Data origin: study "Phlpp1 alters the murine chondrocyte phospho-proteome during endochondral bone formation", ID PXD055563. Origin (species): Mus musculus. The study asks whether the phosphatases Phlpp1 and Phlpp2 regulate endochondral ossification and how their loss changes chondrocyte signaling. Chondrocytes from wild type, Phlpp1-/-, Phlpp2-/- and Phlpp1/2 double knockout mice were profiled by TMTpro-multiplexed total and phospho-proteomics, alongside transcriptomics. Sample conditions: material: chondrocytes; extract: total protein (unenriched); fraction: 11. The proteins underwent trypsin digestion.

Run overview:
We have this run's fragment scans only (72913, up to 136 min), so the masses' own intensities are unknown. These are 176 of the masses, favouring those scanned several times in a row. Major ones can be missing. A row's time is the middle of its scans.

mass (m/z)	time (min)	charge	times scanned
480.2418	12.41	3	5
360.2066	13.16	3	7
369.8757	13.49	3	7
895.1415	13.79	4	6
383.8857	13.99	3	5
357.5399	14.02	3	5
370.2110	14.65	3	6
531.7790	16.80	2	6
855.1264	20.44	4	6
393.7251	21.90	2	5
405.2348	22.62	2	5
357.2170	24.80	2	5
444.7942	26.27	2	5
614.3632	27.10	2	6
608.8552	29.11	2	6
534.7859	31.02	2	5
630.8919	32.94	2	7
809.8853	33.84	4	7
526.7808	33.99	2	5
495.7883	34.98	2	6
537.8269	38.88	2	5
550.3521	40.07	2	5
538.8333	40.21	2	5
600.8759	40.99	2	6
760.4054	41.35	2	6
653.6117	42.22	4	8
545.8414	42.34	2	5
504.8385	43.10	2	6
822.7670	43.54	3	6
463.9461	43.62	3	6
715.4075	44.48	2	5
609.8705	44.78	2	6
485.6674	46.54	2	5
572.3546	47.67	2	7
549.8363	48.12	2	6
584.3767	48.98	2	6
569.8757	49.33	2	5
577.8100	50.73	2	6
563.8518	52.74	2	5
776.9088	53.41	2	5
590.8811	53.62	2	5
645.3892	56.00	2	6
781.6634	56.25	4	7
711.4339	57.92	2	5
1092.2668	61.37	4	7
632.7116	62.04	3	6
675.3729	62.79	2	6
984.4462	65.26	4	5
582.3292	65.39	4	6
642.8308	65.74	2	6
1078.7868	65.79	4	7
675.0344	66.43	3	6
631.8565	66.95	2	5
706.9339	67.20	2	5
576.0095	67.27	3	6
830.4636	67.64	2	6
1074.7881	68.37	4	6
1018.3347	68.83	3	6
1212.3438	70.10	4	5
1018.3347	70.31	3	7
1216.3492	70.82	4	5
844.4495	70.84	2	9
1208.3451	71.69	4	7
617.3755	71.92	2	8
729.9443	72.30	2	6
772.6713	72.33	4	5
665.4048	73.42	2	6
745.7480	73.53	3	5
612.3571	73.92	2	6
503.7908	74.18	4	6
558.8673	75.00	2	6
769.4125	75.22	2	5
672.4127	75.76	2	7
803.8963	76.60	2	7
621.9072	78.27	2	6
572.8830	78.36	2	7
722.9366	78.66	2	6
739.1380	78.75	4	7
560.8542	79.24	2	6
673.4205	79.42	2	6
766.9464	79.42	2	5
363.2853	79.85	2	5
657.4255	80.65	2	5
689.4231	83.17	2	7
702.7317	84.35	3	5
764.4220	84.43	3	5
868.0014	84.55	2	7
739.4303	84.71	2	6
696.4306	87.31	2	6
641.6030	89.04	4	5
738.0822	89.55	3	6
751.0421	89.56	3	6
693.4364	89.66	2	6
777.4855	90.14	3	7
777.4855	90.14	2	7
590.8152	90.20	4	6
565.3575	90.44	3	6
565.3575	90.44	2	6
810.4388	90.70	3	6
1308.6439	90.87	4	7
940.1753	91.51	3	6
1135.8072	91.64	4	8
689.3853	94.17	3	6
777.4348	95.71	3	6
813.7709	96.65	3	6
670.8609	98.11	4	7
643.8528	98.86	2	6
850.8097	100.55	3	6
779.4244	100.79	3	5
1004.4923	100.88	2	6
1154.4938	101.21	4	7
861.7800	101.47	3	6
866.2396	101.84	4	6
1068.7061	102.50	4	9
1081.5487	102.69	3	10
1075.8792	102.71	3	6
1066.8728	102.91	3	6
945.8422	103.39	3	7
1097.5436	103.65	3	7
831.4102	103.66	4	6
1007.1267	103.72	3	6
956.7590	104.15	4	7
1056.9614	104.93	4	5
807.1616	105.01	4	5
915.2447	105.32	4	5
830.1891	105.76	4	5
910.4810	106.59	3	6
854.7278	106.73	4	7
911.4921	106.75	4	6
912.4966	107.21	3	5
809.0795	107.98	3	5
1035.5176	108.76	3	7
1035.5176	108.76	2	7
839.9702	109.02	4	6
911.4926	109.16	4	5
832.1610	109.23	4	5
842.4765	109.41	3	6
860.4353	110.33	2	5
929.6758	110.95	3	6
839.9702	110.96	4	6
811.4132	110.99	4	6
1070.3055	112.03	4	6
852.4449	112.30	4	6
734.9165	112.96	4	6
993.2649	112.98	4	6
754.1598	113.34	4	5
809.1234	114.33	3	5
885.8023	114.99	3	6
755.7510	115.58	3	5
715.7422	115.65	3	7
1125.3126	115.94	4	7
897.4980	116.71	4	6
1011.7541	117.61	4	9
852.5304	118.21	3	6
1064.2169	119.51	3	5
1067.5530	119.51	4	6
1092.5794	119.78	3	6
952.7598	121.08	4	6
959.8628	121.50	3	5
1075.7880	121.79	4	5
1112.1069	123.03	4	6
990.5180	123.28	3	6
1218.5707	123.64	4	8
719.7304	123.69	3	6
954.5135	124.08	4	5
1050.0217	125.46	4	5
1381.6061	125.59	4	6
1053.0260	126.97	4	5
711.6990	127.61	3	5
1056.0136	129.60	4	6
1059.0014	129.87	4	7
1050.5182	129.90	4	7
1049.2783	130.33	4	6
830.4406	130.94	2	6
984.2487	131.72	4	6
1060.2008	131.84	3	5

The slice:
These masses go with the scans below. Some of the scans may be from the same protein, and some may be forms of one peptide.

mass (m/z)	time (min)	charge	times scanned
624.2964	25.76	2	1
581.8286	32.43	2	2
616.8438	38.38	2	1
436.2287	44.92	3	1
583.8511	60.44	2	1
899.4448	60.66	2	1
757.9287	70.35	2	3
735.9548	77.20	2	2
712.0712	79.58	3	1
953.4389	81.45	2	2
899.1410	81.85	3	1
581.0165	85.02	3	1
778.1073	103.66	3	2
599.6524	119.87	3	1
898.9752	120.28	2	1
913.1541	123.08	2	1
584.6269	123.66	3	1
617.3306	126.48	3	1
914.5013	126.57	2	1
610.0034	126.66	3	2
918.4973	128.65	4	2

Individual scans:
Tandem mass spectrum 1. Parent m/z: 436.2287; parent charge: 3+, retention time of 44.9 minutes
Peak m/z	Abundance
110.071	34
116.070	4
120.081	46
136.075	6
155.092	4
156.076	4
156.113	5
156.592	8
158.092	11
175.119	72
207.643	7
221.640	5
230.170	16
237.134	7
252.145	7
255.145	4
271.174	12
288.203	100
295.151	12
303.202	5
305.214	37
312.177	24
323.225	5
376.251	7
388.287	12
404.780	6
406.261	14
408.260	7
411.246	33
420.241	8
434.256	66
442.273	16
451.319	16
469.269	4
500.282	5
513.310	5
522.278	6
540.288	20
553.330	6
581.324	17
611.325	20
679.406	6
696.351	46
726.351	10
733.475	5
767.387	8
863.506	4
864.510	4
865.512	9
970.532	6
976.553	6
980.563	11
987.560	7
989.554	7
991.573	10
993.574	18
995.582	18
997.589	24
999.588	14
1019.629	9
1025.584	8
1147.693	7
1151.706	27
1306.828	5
Match: (+304.21)-EFN(+0.98)AEVHR - almost certain
Marked peaks: H immonium 110.071, F immonium 120.081, y2(2+) 156.592, y1-NH3 158.092, y1 175.119, int. VH 237.134, y2-NH3 295.151, tag ion 305.214, y2 312.177, a1 406.261, y3 411.246, b1 434.256, y4-H2O 522.278, y4 540.288, a2 553.330, b2 581.324, y5 611.325, b3 696.351, y6 726.351, b4 767.387

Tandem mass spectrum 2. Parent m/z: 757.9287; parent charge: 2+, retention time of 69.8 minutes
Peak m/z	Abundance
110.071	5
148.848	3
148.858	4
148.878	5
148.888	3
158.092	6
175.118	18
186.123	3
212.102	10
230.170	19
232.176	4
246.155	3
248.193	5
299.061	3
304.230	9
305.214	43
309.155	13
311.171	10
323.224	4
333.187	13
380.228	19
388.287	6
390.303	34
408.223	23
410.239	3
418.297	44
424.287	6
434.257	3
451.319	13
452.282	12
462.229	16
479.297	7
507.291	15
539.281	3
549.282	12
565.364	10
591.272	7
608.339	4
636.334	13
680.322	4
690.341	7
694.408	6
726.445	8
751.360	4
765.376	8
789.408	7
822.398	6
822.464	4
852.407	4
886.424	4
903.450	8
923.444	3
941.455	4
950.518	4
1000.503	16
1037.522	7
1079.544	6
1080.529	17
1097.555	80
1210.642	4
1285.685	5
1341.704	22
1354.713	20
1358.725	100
Match: (+304.21)-LPPNVVEESAR - almost certain
Marked peaks: y1-NH3 158.092, y1 175.118, y2 246.155, tag ion 305.214, int. PPN 309.155, int. PNV 311.171, y3 333.187, a1 390.303, int. PPNV 408.223, int. PNVV 410.239, b1 418.297, y4 462.229, int. PPNVV 507.291, int. PNVVE 539.281, y10(2+) 549.282, y5 591.272, int. PPNVVE 636.334, y6 690.341, b4 726.445, y7 789.408, y8-NH3 886.424, y8 903.450, y9 1000.503, y10-H2O 1079.544, y10-NH3 1080.529, y10 1097.555

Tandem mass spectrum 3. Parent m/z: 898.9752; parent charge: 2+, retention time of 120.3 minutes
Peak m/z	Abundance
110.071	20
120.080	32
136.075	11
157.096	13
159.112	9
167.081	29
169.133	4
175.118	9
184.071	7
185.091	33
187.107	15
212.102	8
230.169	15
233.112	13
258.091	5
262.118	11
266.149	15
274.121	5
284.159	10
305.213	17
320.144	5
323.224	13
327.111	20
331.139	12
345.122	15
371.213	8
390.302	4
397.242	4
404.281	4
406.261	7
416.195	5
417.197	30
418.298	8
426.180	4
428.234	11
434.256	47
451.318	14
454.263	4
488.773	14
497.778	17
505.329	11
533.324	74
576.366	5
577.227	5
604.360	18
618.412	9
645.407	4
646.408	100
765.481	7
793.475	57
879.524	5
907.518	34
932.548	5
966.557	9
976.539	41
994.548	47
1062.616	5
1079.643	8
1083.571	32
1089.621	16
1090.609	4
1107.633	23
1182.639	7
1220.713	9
Match: (+304.21)-EVIFNSLLC(+57.02)PSVD - almost certain
Marked peaks: F immonium 120.080, int. PS-CO 157.096, int. SV-CO 159.112, int. PS-H2O 167.081, int. PS 185.091, int. SV 187.107, y2 233.112, int. C(+57.02)P 258.091, int. FN 262.118, int. PSV-H2O 266.149, int. LC(+57.02) 274.121, int. PSV 284.159, tag ion 305.213, y3 320.144, int. C(+57.02)PS-H2O 327.111, int. C(+57.02)PS 345.122, a1 406.261, y4 417.197, b1 434.256, a2 505.329, b2 533.324, y5 577.227, a3 618.412, b3 646.408, a4 765.481, b4 793.475, a5 879.524, b5 907.518, a6 966.557, b6-H2O 976.539, b6 994.548, a7 1079.643, b7-H2O 1089.621, b7-NH3 1090.609, b7 1107.633, b8 1220.713

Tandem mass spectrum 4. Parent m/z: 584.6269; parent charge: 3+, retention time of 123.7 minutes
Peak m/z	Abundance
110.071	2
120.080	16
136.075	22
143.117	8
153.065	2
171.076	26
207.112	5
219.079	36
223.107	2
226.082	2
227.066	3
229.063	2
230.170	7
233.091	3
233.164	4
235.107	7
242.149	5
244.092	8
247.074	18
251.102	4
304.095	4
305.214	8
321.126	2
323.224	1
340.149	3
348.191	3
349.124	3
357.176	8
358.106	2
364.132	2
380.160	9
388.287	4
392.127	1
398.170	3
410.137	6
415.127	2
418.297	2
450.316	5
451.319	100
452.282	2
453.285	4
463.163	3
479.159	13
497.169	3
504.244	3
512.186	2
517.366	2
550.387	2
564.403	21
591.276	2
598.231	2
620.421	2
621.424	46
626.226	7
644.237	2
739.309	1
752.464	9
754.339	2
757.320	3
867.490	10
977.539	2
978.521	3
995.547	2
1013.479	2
Match: DMYSFLQDMGLK(+304.21) - almost certain
Marked peaks: F immonium 120.080, Y immonium 136.075, int. SF-CO 207.112, a2 219.079, int. YS-CO 223.107, b2-H2O 229.063, int. YS-H2O 233.091, int. SF 235.107, int. LQ 242.149, int. QD 244.092, b2 247.074, int. YS 251.102, int. DMG 304.095, tag ion 305.214, int. SFL 348.191, int. LQD 357.176, int. YSF-H2O 380.160, b3-H2O 392.127, int. YSF 398.170, b3 410.137, y1 451.319, b4-H2O 479.159, b4 497.169, int. FLQD 504.244, y2 564.403, y3 621.424, b5-H2O 626.226, b5 644.237, b6-H2O 739.309, y4 752.464, b6 757.320, y5 867.490, y6-H2O 977.539, y6-NH3 978.521, y6 995.547

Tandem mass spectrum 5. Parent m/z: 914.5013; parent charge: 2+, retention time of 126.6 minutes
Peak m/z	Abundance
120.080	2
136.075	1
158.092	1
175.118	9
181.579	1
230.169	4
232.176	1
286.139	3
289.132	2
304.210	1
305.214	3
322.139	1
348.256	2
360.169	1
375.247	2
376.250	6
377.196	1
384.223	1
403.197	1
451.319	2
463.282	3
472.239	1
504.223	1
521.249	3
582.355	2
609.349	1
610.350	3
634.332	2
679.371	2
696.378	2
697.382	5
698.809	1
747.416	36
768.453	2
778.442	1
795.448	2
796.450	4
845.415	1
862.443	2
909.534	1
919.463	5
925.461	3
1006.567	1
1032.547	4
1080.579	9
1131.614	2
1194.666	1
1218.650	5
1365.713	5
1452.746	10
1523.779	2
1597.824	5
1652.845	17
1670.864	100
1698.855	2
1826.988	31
Match: (+304.21)-ASFSVLGDILGSAMR - almost certain
Marked peaks: F immonium 120.080, y1-NH3 158.092, y1 175.118, int. LGD 286.139, y2-NH3 289.132, tag ion 305.214, int. SFS 322.139, a1 348.256, y3-NH3 360.169, b1 376.250, y3 377.196, b2 463.282, y5-NH3 504.223, y5 521.249, a3 582.355, b3 610.350, y6 634.332, b4-H2O 679.371, b4 697.382, y7 747.416, a5 768.453, b5-H2O 778.442, b5 796.450, y8-NH3 845.415, y8 862.443, b6 909.534, y9 919.463, y10 1032.547, y11 1131.614, b9 1194.666, y12 1218.650, y13 1365.713, y14 1452.746

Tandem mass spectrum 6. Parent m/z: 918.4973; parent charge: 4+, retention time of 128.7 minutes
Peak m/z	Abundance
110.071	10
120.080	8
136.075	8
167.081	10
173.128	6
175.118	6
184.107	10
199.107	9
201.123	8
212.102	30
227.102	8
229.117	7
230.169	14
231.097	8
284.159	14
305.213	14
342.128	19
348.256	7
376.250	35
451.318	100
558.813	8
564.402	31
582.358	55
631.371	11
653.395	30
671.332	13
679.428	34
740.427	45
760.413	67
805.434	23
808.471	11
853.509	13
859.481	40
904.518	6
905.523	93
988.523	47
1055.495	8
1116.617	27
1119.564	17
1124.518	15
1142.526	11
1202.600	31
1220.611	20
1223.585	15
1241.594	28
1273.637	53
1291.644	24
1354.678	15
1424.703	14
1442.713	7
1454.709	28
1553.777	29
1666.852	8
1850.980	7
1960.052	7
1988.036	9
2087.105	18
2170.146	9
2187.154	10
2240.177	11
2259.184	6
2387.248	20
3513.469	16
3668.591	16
Match: (+304.21)-APSAEVEMTAYVILAHVTAQPAPNPEDLK(+304.21) - almost certain
Marked peaks: H immonium 110.071, Y immonium 136.075, int. VT-CO 173.128, int. PN-CO 184.107, int. PE-CO 199.107, int. VT 201.123, int. PN 212.102, int. PE 227.102, int. EV 229.117, tag ion 305.213, int. PED 342.128, a1 348.256, b1 376.250, y1 451.318, y7(2+) 558.813, y2 564.402, b4 631.371, y3 679.428, b5 760.413, y4 808.471, b6 859.481, y5 905.523, b7 988.523, y7 1116.617, b8 1119.564, b9-H2O 1202.600, b9 1220.611, b10-H2O 1273.637, b10 1291.644, b11 1454.709, b12 1553.777, b13 1666.852, b15 1850.980, a16 1960.052, b16 1988.036, b17 2087.105, b18-H2O 2170.146, b19 2259.184, b20 2387.248

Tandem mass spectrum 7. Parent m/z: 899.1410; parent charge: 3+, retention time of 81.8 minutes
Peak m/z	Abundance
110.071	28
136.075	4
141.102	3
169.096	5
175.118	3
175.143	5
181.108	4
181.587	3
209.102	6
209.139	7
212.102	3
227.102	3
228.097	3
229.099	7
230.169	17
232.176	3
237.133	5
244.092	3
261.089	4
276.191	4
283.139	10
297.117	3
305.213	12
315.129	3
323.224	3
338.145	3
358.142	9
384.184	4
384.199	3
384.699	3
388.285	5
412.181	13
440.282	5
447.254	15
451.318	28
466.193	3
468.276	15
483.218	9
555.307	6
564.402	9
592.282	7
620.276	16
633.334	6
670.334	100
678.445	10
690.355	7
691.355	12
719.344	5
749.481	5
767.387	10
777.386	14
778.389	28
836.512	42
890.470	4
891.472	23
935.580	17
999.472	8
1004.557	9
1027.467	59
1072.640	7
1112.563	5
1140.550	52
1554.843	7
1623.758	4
Match: (+304.21)-YSDPMEIPANEAHVSANLK(+304.21) isolated at M+1 - almost certain
Marked peaks: H immonium 110.071, Y immonium 136.075, int. PA-CO 141.102, int. PA 169.096, int. AH-CO 181.108, int. AH 209.102, int. HV-CO 209.139, int. PM 229.099, int. HV 237.133, int. NE 244.092, int. ME 261.089, int. PAN 283.139, int. ANE-H2O 297.117, tag ion 305.213, int. ANE 315.129, int. EAH 338.145, int. PME 358.142, int. PANE 412.181, a1 440.282, y1 451.318, b1 468.276, int. PANEA 483.218, b2 555.307, y2 564.402, int. PANEAH 620.276, b3 670.334, y3 678.445, y4 749.481, b4 767.387, y5 836.512, y14-NH3(2+) 890.470, y6 935.580, a6 999.472, b6 1027.467, y7 1072.640, a7 1112.563, b7 1140.550, y12 1554.843

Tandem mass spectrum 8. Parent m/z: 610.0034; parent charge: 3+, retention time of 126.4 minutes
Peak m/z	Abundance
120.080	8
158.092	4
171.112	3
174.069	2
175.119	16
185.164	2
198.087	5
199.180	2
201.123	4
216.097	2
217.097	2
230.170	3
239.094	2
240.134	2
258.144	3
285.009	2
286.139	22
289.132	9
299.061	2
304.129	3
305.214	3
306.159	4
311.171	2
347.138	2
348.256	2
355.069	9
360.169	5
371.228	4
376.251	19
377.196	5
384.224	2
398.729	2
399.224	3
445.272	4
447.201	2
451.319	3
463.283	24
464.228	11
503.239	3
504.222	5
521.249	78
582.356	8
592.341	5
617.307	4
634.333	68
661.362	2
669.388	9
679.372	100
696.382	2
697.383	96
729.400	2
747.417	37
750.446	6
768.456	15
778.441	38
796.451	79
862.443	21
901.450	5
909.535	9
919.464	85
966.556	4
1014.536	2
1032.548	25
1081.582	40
Same neutral mass as scan 5, in a different charge state and at about the same time. Recurring here: that scan's y1, y3, y5, y6, y7, y8, y9 and y10.
Match: (+304.21)-ASFSVLGDILGSAMR - almost certain
Marked peaks: F immonium 120.080, y1-NH3 158.092, int. LG 171.112, y1 175.119, int. GSA-H2O 198.087, int. GSA 216.097, int. LGS-H2O 240.134, int. LGS 258.144, int. LGD 286.139, y2-NH3 289.132, tag ion 305.214, y2 306.159, int. GSAM 347.138, a1 348.256, y3-NH3 360.169, int. ILGS 371.228, b1 376.251, y3 377.196, int. LGDI 399.224, b2-H2O 445.272, y4-NH3 447.201, b2 463.283, y4 464.228, y5-H2O 503.239, y5-NH3 504.222, y5 521.249, a3 582.356, b3-H2O 592.341, y6-NH3 617.307, y6 634.333, a4 669.388, b4-H2O 679.372, b4 697.383, y7-H2O 729.400, y7 747.417, a5 768.456, b5-H2O 778.441, b5 796.451, y8 862.443, y9-H2O 901.450, b6 909.535, y9 919.464, b7 966.556, y10-H2O 1014.536, y10 1032.548, b8 1081.582

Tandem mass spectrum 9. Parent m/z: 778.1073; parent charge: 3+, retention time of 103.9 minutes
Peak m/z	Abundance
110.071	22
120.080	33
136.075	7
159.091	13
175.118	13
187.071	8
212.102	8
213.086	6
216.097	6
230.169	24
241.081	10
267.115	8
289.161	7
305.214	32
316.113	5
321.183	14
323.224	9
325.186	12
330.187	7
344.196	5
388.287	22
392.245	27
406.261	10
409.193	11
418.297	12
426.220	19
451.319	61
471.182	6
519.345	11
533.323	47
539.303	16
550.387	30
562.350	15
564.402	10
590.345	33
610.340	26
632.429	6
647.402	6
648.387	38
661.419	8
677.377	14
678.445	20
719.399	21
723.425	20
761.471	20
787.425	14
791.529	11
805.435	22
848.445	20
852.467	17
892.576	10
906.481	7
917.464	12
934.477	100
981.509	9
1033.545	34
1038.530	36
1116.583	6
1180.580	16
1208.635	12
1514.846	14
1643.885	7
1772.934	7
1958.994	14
Match: (+304.21)-SPTSQEVM(+15.99)FLTIQVK(+304.21) - almost certain
Marked peaks: F immonium 120.080, int. SQ 216.097, tag ion 305.214, b1 392.245, y1 451.319, y2 550.387, a3 562.350, b3 590.345, y3-NH3 661.419, b4 677.377, y3 678.445, b5-H2O 787.425, y4 791.529, b5 805.435, y5 892.576, a6 906.481, b6 934.477, b7 1033.545, b8-CH4SO 1116.583, b8 1180.580

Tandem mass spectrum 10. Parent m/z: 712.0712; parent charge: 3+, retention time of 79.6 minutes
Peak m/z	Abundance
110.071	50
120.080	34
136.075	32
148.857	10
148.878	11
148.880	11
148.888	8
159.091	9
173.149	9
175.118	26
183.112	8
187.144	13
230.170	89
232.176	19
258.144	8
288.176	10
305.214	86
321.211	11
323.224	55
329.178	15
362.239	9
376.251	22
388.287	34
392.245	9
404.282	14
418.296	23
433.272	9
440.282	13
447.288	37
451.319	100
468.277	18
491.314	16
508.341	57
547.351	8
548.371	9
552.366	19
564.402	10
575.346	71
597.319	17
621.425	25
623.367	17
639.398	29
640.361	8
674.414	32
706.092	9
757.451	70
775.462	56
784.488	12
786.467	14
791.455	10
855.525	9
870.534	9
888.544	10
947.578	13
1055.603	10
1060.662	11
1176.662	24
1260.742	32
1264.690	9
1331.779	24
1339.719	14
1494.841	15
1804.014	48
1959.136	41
Match: (+304.21)-AAQVTIQSSGTFSTK(+304.21) - almost certain
Marked peaks: F immonium 120.080, tag ion 305.214, b1 376.251, b2 447.288, y1 451.319, a3 547.351, y2 552.366, b3 575.346, y3 639.398, b4 674.414, b5-H2O 757.451, b5 775.462, y4 786.467, b6-H2O 870.534, b6 888.544

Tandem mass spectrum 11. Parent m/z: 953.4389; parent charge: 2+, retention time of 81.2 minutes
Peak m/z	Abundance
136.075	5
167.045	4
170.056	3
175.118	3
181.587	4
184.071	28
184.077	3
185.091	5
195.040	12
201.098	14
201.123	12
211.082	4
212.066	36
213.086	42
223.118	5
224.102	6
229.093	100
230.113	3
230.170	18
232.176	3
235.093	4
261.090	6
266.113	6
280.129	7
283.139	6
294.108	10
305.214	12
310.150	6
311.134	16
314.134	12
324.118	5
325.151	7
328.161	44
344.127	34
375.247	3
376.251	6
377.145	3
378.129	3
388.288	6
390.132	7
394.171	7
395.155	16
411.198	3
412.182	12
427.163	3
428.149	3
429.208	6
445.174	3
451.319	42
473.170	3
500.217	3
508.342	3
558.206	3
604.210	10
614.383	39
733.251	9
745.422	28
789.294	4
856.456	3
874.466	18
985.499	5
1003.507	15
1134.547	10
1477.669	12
Match: NNVTPDMMEEMYK(+304.21) - almost certain
Marked peaks: Y immonium 136.075, int. PD-CO 185.091, a2 201.098, int. VT 201.123, b2-H2O 211.082, b2-NH3 212.066, int. PD 213.086, b2 229.093, int. ME 261.090, tag ion 305.214, b3-H2O 310.150, b3-NH3 311.134, int. TPD 314.134, b3 328.161, int. PDM 344.127, int. MEE 390.132, b4-H2O 411.198, b4-NH3 412.182, b4 429.208, int. TPDM 445.174, y1 451.319, int. PDMME 604.210, y2 614.383, int. PDMMEE 733.251, y3 745.422, y4-H2O 856.456, y4 874.466, y5-H2O 985.499, y5 1003.507, y6 1134.547, y9 1477.669

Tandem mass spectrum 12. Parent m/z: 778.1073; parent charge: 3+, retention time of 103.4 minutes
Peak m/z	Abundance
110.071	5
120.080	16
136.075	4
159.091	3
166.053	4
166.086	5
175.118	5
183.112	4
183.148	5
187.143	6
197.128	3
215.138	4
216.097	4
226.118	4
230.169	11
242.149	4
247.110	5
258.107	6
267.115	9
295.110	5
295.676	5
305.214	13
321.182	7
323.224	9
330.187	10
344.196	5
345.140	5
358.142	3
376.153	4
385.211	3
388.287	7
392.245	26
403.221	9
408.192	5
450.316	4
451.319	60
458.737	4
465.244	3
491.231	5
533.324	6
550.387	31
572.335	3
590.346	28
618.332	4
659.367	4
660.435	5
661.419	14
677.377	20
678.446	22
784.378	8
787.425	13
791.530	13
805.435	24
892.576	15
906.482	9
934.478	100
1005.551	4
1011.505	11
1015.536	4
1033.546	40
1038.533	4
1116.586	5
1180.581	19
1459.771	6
The same precursor as scan 9 and at about the same time. Shared peaks include that scan's b6, b7, b8, y1, y2, y3, y4 and y5.
Match: (+304.21)-SPTSQEVM(+15.99)FLTIQVK(+304.21) - almost certain
Marked peaks: F immonium 120.080, int. LT-CO 187.143, int. LT-H2O 197.128, int. LT 215.138, int. SQ 216.097, int. IQ 242.149, int. VM(+15.99) 247.110, int. QE 258.107, int. M(+15.99)F-CO 267.115, int. M(+15.99)F 295.110, tag ion 305.214, int. SQE 345.140, int. EVM(+15.99)-H2O 358.142, int. EVM(+15.99) 376.153, b1 392.245, int. M(+15.99)FL 408.192, y1 451.319, y2 550.387, b3-H2O 572.335, b3 590.346, b4-H2O 659.367, y3-H2O 660.435, y3-NH3 661.419, b4 677.377, y3 678.446, b5-H2O 787.425, y4 791.530, b5 805.435, y5 892.576, a6 906.482, b6 934.478, a7 1005.551, b7-H2O 1015.536, b7 1033.546, b8-CH4SO 1116.586, b8 1180.581

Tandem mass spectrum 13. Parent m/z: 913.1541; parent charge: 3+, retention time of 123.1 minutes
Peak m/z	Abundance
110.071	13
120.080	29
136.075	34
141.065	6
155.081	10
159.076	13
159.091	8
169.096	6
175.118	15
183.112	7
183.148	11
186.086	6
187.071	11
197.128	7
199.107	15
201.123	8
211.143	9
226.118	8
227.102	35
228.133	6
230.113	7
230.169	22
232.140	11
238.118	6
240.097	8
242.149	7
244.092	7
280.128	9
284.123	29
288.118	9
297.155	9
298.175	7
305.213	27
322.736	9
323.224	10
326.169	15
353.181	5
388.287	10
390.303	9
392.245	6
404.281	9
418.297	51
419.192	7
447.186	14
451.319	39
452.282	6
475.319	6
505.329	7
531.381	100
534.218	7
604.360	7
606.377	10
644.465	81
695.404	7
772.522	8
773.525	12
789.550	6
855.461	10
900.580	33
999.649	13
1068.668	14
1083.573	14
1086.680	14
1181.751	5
Match: (+304.21)-LLLQQVSLPEVPGEYSMSVTGEG - more likely than not
Marked peaks: Y immonium 136.075, y2-H2O 187.071, y3-H2O 244.092, int. PGE 284.123, int. TGE 288.118, int. SLP 298.175, tag ion 305.213, int. PEV 326.169, a1 390.303, b1 418.297, int. MSVT 419.192, int. PGEY 447.186, b2 531.381, int. PGEYS 534.218, b3 644.465, b4 772.522, b5 900.580, b6 999.649, b7-H2O 1068.668, b7 1086.680, b8-H2O 1181.751

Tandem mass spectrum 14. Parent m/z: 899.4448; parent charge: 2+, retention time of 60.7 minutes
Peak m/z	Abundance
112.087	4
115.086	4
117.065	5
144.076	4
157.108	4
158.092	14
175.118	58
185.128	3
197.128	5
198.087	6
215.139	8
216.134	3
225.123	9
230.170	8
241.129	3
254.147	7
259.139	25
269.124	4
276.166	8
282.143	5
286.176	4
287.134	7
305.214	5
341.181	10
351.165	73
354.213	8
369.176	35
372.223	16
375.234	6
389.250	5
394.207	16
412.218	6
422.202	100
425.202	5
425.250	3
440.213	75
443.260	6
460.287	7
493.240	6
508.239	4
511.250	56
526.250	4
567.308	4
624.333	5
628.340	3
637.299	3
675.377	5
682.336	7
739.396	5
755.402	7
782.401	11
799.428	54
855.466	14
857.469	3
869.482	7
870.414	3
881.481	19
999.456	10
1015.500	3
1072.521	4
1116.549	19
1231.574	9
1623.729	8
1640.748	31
Match: (+304.21)-FDDTSEPPTETVR - almost certain
Marked peaks: R-NH3 immonium 112.087, y1-H2O 157.108, y1-NH3 158.092, y1 175.118, tag ion 305.214, y3 375.234, int. EPPT 425.202, int. PPTET 526.250, b2 567.308, b3 682.336, y7-NH3 782.401, y7 799.428, b5 870.414, b6 999.456, y9 1015.500, y10 1116.549, y11 1231.574

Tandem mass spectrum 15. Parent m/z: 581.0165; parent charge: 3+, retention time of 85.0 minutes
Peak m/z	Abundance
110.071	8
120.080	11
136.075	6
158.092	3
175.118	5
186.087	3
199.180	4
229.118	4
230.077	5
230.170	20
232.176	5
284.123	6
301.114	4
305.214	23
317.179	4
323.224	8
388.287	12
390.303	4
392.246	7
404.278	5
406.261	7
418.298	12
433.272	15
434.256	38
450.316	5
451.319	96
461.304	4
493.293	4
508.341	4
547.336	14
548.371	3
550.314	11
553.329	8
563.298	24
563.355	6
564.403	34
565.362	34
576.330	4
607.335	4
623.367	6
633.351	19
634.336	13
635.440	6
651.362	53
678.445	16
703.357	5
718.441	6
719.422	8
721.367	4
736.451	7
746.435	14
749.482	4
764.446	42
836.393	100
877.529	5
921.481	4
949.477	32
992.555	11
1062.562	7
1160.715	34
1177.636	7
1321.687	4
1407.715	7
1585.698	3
Match: (+304.21)-STGTLLN(+0.98)NAIK(+304.21) - almost certain
Marked peaks: int. N(+0.98)NA 301.114, tag ion 305.214, b1 392.246, y1 451.319, b2 493.293, b3 550.314, y2 564.403, a4 623.367, b4-H2O 633.351, y3 635.440, b4 651.362, a5 736.451, b5-H2O 746.435, y4 749.482, b5 764.446, b6 877.529, b7 992.555, b9 1177.636

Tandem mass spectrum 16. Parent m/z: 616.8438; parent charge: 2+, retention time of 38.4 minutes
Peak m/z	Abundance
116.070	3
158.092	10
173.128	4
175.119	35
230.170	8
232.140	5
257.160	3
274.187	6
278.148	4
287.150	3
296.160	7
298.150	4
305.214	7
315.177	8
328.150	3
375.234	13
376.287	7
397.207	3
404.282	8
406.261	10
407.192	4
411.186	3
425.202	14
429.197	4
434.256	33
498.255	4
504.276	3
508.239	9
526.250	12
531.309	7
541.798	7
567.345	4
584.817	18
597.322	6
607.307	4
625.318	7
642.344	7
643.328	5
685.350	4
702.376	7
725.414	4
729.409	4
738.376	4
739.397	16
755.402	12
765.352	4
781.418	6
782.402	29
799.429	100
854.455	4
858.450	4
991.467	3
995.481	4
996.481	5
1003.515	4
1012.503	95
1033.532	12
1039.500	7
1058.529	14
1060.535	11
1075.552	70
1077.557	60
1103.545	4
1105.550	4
Compared with scan 14, the neutral mass is about 565.20 Da lighter. Recurring here: that scan's y1, y3 and y7. Moved by the same mass: that scan's b6 to 434.256 (b1 here).
Match: (+304.21)-EPPTETVR - almost certain
Marked peaks: y1-NH3 158.092, y1 175.119, y2-NH3 257.160, y2 274.187, int. PPT-H2O 278.148, int. PPT 296.160, tag ion 305.214, int. PTE 328.150, y3 375.234, a1 406.261, int. PPTE 425.202, int. PTET 429.197, b1 434.256, y4 504.276, int. PPTET 526.250, b2 531.309, int. PPTETV 625.318, y6-NH3 685.350, y6 702.376, b4 729.409, y7-H2O 781.418, y7-NH3 782.402, y7 799.429, b5 858.450

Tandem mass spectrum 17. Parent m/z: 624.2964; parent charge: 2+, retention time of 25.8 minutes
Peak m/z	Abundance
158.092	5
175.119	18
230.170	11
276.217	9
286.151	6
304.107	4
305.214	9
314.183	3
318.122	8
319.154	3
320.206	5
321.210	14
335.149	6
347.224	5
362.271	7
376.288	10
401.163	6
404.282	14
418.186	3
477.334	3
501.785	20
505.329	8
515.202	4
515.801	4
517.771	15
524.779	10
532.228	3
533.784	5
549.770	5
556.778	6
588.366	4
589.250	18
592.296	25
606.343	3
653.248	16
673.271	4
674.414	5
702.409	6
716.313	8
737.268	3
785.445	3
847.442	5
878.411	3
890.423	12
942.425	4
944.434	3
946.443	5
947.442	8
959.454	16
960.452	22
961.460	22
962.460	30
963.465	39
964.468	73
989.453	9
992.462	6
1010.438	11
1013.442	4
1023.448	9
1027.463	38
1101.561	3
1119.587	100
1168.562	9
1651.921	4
Match: (+304.21)-VTM(+15.99)NM(+15.99)C(+57.02)R - highly likely
Marked peaks: y1-NH3 158.092, y1 175.119, tag ion 305.214, y2-NH3 318.122, y2 335.149, a1 376.288, b1 404.282, y3-CH4SO 418.186, a2 477.334, b2 505.329, y4-CH4SO 532.228, b3-CH4SO 588.366, prec-CH4SO(2+) 592.296, b4-CH4SO 702.409

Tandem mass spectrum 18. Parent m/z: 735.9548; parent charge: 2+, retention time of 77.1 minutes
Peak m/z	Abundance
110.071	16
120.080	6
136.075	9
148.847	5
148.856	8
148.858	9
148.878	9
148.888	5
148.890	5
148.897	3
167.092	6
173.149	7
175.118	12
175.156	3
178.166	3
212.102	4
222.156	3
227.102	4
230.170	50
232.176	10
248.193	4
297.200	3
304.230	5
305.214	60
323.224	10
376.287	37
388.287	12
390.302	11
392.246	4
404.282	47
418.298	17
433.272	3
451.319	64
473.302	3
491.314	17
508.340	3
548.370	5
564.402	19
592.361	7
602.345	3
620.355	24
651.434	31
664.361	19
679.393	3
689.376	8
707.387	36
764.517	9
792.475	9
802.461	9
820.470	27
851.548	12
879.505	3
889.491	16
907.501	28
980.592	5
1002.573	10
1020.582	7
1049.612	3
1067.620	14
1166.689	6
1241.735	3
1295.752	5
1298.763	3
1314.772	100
Match: (+304.21)-VSESLSLK(+304.21) - almost certain
Marked peaks: tag ion 305.214, a1 376.287, b1 404.282, y1 451.319, b2-H2O 473.302, b2 491.314, y2 564.402, a3 592.361, b3-H2O 602.345, b3 620.355, y3 651.434, a4 679.393, b4-H2O 689.376, b4 707.387, y4 764.517, a5 792.475, b5-H2O 802.461, b5 820.470, y5 851.548, a6 879.505, b6-H2O 889.491, b6 907.501, y6 980.592, b7-H2O 1002.573, b7 1020.582, y7-H2O 1049.612, y7 1067.620

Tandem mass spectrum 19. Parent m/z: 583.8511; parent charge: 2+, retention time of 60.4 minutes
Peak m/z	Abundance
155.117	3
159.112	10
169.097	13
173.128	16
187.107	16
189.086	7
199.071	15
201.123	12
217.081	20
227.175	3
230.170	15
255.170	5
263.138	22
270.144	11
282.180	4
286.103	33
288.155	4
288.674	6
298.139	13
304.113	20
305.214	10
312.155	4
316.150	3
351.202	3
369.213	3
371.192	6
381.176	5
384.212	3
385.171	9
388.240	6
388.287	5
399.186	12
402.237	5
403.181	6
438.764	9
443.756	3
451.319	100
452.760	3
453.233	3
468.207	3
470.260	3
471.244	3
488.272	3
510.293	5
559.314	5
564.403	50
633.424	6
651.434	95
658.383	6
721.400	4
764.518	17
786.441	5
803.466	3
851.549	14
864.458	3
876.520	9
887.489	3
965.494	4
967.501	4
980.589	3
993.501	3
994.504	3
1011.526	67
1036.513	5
Against scan 18, the neutral mass is about 304.21 Da lighter. Recurring here: that scan's y1, y2, y3, y4, y5 and y6. Shifted by that mass: scan 18's b2 to 187.107, b3 to 316.150, b4 to 403.181.
Match: VSESLSLK(+304.21) - almost certain
Marked peaks: a2 159.112, b2-H2O 169.097, int. SL-CO 173.128, b2 187.107, int. SE-CO 189.086, int. SE-H2O 199.071, int. SL 201.123, int. SE 217.081, int. SES-H2O 286.103, a3 288.155, b3-H2O 298.139, int. SES 304.113, tag ion 305.214, b3 316.150, b4-H2O 385.171, b4 403.181, y1 451.319, y2 564.403, y3-H2O 633.424, y3 651.434, y4 764.518, y5 851.549, y6 980.589

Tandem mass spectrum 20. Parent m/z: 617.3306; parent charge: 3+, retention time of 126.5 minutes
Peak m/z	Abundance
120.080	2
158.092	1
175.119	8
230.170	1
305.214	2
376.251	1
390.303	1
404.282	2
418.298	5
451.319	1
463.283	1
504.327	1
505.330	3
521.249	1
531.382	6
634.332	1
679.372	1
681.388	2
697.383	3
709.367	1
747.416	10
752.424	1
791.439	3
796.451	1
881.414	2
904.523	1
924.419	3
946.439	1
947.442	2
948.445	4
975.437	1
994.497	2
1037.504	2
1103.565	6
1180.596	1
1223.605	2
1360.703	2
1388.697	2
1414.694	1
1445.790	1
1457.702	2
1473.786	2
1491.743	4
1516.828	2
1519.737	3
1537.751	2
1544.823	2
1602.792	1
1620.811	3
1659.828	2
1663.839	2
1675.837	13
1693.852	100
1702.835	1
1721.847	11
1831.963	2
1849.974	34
Compared with scan 8, this peptide measures about 21.98 Da heavier. Shared peaks include scan 8's b1, b2, b4, b5, y1, y5, y6 and y7. Shifted by that mass: scan 8's b8 to 1103.565.
Match: (+304.21)-ASFSVLGDILGSAMR plus a sodium ion in place of a proton (+21.982 Da), site not determined - highly likely
Marked peaks: F immonium 120.080, y1-NH3 158.092, y1 175.119, tag ion 305.214, b1 376.251, b2 463.283, y5 521.249, y6 634.332, b4-H2O 679.372, b4 697.383, y7 747.416, b5 796.451, y9-NH3 924.419, y10-NH3 1037.504, b8 1103.565, y12-NH3 1223.605, a12 1445.790, y14-NH3 1457.702, b12 1473.786, a13 1516.828, b13 1544.823, prec 1849.974

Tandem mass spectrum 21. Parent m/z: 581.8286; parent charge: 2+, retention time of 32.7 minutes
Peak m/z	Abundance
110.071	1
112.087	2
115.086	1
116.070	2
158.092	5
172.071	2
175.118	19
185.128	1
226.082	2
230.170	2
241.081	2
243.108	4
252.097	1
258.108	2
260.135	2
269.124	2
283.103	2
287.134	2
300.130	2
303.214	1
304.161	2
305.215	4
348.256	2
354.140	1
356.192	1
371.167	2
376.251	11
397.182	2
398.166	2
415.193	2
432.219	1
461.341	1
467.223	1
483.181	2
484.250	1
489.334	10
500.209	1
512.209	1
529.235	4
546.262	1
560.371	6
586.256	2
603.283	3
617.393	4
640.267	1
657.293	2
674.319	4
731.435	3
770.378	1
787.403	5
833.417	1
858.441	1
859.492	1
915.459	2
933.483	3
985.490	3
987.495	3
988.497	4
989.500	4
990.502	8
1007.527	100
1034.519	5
Match: (+304.21)-ALAGNQER - almost certain
Marked peaks: R-NH3 immonium 112.087, y1-NH3 158.092, y1 175.118, int. AGN 243.108, y2-NH3 287.134, int. GNQ 300.130, y2 304.161, tag ion 305.215, a1 348.256, int. LAGN 356.192, int. AGNQ 371.167, b1 376.251, y3-NH3 415.193, y3 432.219, a2 461.341, b2 489.334, y4-NH3 529.235, y4 546.262, b3 560.371, y5-NH3 586.256, y5 603.283, b4 617.393, y6-NH3 657.293, y6 674.319, b5 731.435, y7-NH3 770.378, y7 787.403, b6 859.492

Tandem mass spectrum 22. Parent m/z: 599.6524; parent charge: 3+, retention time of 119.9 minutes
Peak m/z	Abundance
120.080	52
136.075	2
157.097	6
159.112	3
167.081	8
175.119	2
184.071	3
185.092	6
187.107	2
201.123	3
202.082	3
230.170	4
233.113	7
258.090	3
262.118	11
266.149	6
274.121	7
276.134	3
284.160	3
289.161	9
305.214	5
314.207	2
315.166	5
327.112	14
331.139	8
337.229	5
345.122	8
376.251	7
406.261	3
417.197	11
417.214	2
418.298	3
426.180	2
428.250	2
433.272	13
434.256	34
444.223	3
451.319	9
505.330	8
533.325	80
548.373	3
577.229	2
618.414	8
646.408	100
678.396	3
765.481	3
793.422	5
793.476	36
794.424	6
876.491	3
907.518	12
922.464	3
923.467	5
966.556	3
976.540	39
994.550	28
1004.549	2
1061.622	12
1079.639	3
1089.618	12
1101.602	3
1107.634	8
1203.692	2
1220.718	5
Same neutral mass as scan 3, at another charge and at about the same time. Shared peaks include that scan's b4, b5, b6, b7, b8, y2, y4 and y5.
Match: (+304.21)-EVIFNSLLC(+57.02)PSVD - almost certain
Marked peaks: F immonium 120.080, int. PS-CO 157.097, int. SV-CO 159.112, int. PS-H2O 167.081, int. NS-H2O 184.071, int. PS 185.092, int. SV 187.107, int. SL 201.123, int. NS 202.082, y2 233.113, int. C(+57.02)P 258.090, int. FN 262.118, int. PSV-H2O 266.149, int. LC(+57.02) 274.121, int. PSV 284.160, tag ion 305.214, int. SLL 314.207, int. NSL 315.166, int. C(+57.02)PS-H2O 327.112, int. C(+57.02)PS 345.122, a1 406.261, y4 417.197, int. NSLL 428.250, b1 434.256, a2 505.330, b2 533.325, y5 577.229, a3 618.414, b3 646.408, a4 765.481, b4 793.476, b5 907.518, a6 966.556, b6-H2O 976.540, b6 994.550, a7 1079.639, b7-H2O 1089.618, b7 1107.634, b8-NH3 1203.692, b8 1220.718

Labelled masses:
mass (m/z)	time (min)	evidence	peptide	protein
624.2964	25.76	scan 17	(+304.21)-VTM(+15.99)NM(+15.99)C(+57.02)R	A2M of Bos taurus, a contaminant
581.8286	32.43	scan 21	(+304.21)-ALAGNQER	A2M of Bos taurus, a contaminant
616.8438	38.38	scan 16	(+304.21)-EPPTETVR	A2M of Bos taurus, a contaminant
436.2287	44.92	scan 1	(+304.21)-EFN(+0.98)AEVHR	Rpl5
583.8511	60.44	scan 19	VSESLSLK(+304.21)	A2M of Bos taurus, a contaminant
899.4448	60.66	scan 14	(+304.21)-FDDTSEPPTETVR	A2M of Bos taurus, a contaminant
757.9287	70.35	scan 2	(+304.21)-LPPNVVEESAR	A2M of Bos taurus, a contaminant
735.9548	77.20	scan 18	(+304.21)-VSESLSLK(+304.21)	A2M of Bos taurus, a contaminant
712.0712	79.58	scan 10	(+304.21)-AAQVTIQSSGTFSTK(+304.21)	A2M of Bos taurus, a contaminant
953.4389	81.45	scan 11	NNVTPDMMEEMYK(+304.21)	Rpl5
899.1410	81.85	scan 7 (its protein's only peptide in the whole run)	(+304.21)-YSDPMEIPANEAHVSANLK(+304.21) isolated at M+1	Chst11 (rests on one peptide)
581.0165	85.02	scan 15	(+304.21)-STGTLLN(+0.98)NAIK(+304.21)	A2M of Bos taurus, a contaminant
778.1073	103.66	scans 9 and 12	(+304.21)-SPTSQEVM(+15.99)FLTIQVK(+304.21)	A2M of Bos taurus, a contaminant
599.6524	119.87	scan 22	(+304.21)-EVIFNSLLC(+57.02)PSVD	A2M of Bos taurus, a contaminant
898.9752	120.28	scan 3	(+304.21)-EVIFNSLLC(+57.02)PSVD	A2M of Bos taurus, a contaminant
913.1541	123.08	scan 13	(+304.21)-LLLQQVSLPEVPGEYSMSVTGEG (uncertain)	A2M of Bos taurus, a contaminant, if the peptide is right
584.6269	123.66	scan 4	DMYSFLQDMGLK(+304.21)	A2M of Bos taurus, a contaminant
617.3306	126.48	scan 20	(+304.21)-ASFSVLGDILGSAMR with a sodium ion in place of a proton (+21.982 Da); the site is not settled	A2M of Bos taurus, a contaminant
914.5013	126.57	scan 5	(+304.21)-ASFSVLGDILGSAMR	A2M of Bos taurus, a contaminant
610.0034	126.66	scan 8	(+304.21)-ASFSVLGDILGSAMR	A2M of Bos taurus, a contaminant
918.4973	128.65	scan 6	(+304.21)-APSAEVEMTAYVILAHVTAQPAPNPEDLK(+304.21)	A2M of Bos taurus, a contaminant

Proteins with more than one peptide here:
- Scans 1 and 11: 2 peptides of Large ribosomal subunit protein uL18 (Rpl5, P47962). These scans cover residues 189-196 and 229-241 of its 297 residues.
- Scans 2, 3, 4, 5, 6, 8, 9, 10, 12, 14, 15, 16, 17, 18, 19, 20, 21 and 22: 13 peptides of Alpha-2-macroglobulin (A2M, Q7SIH1, Bos taurus), a common contaminant. These scans cover residues 94-108, 264-270, 667-678, 722-734, 914-926, 964-997, 1119-1129, 1192-1199, 1238-1266 and 1312-1326 of its 1510 residues. Scan 13 may belong here too.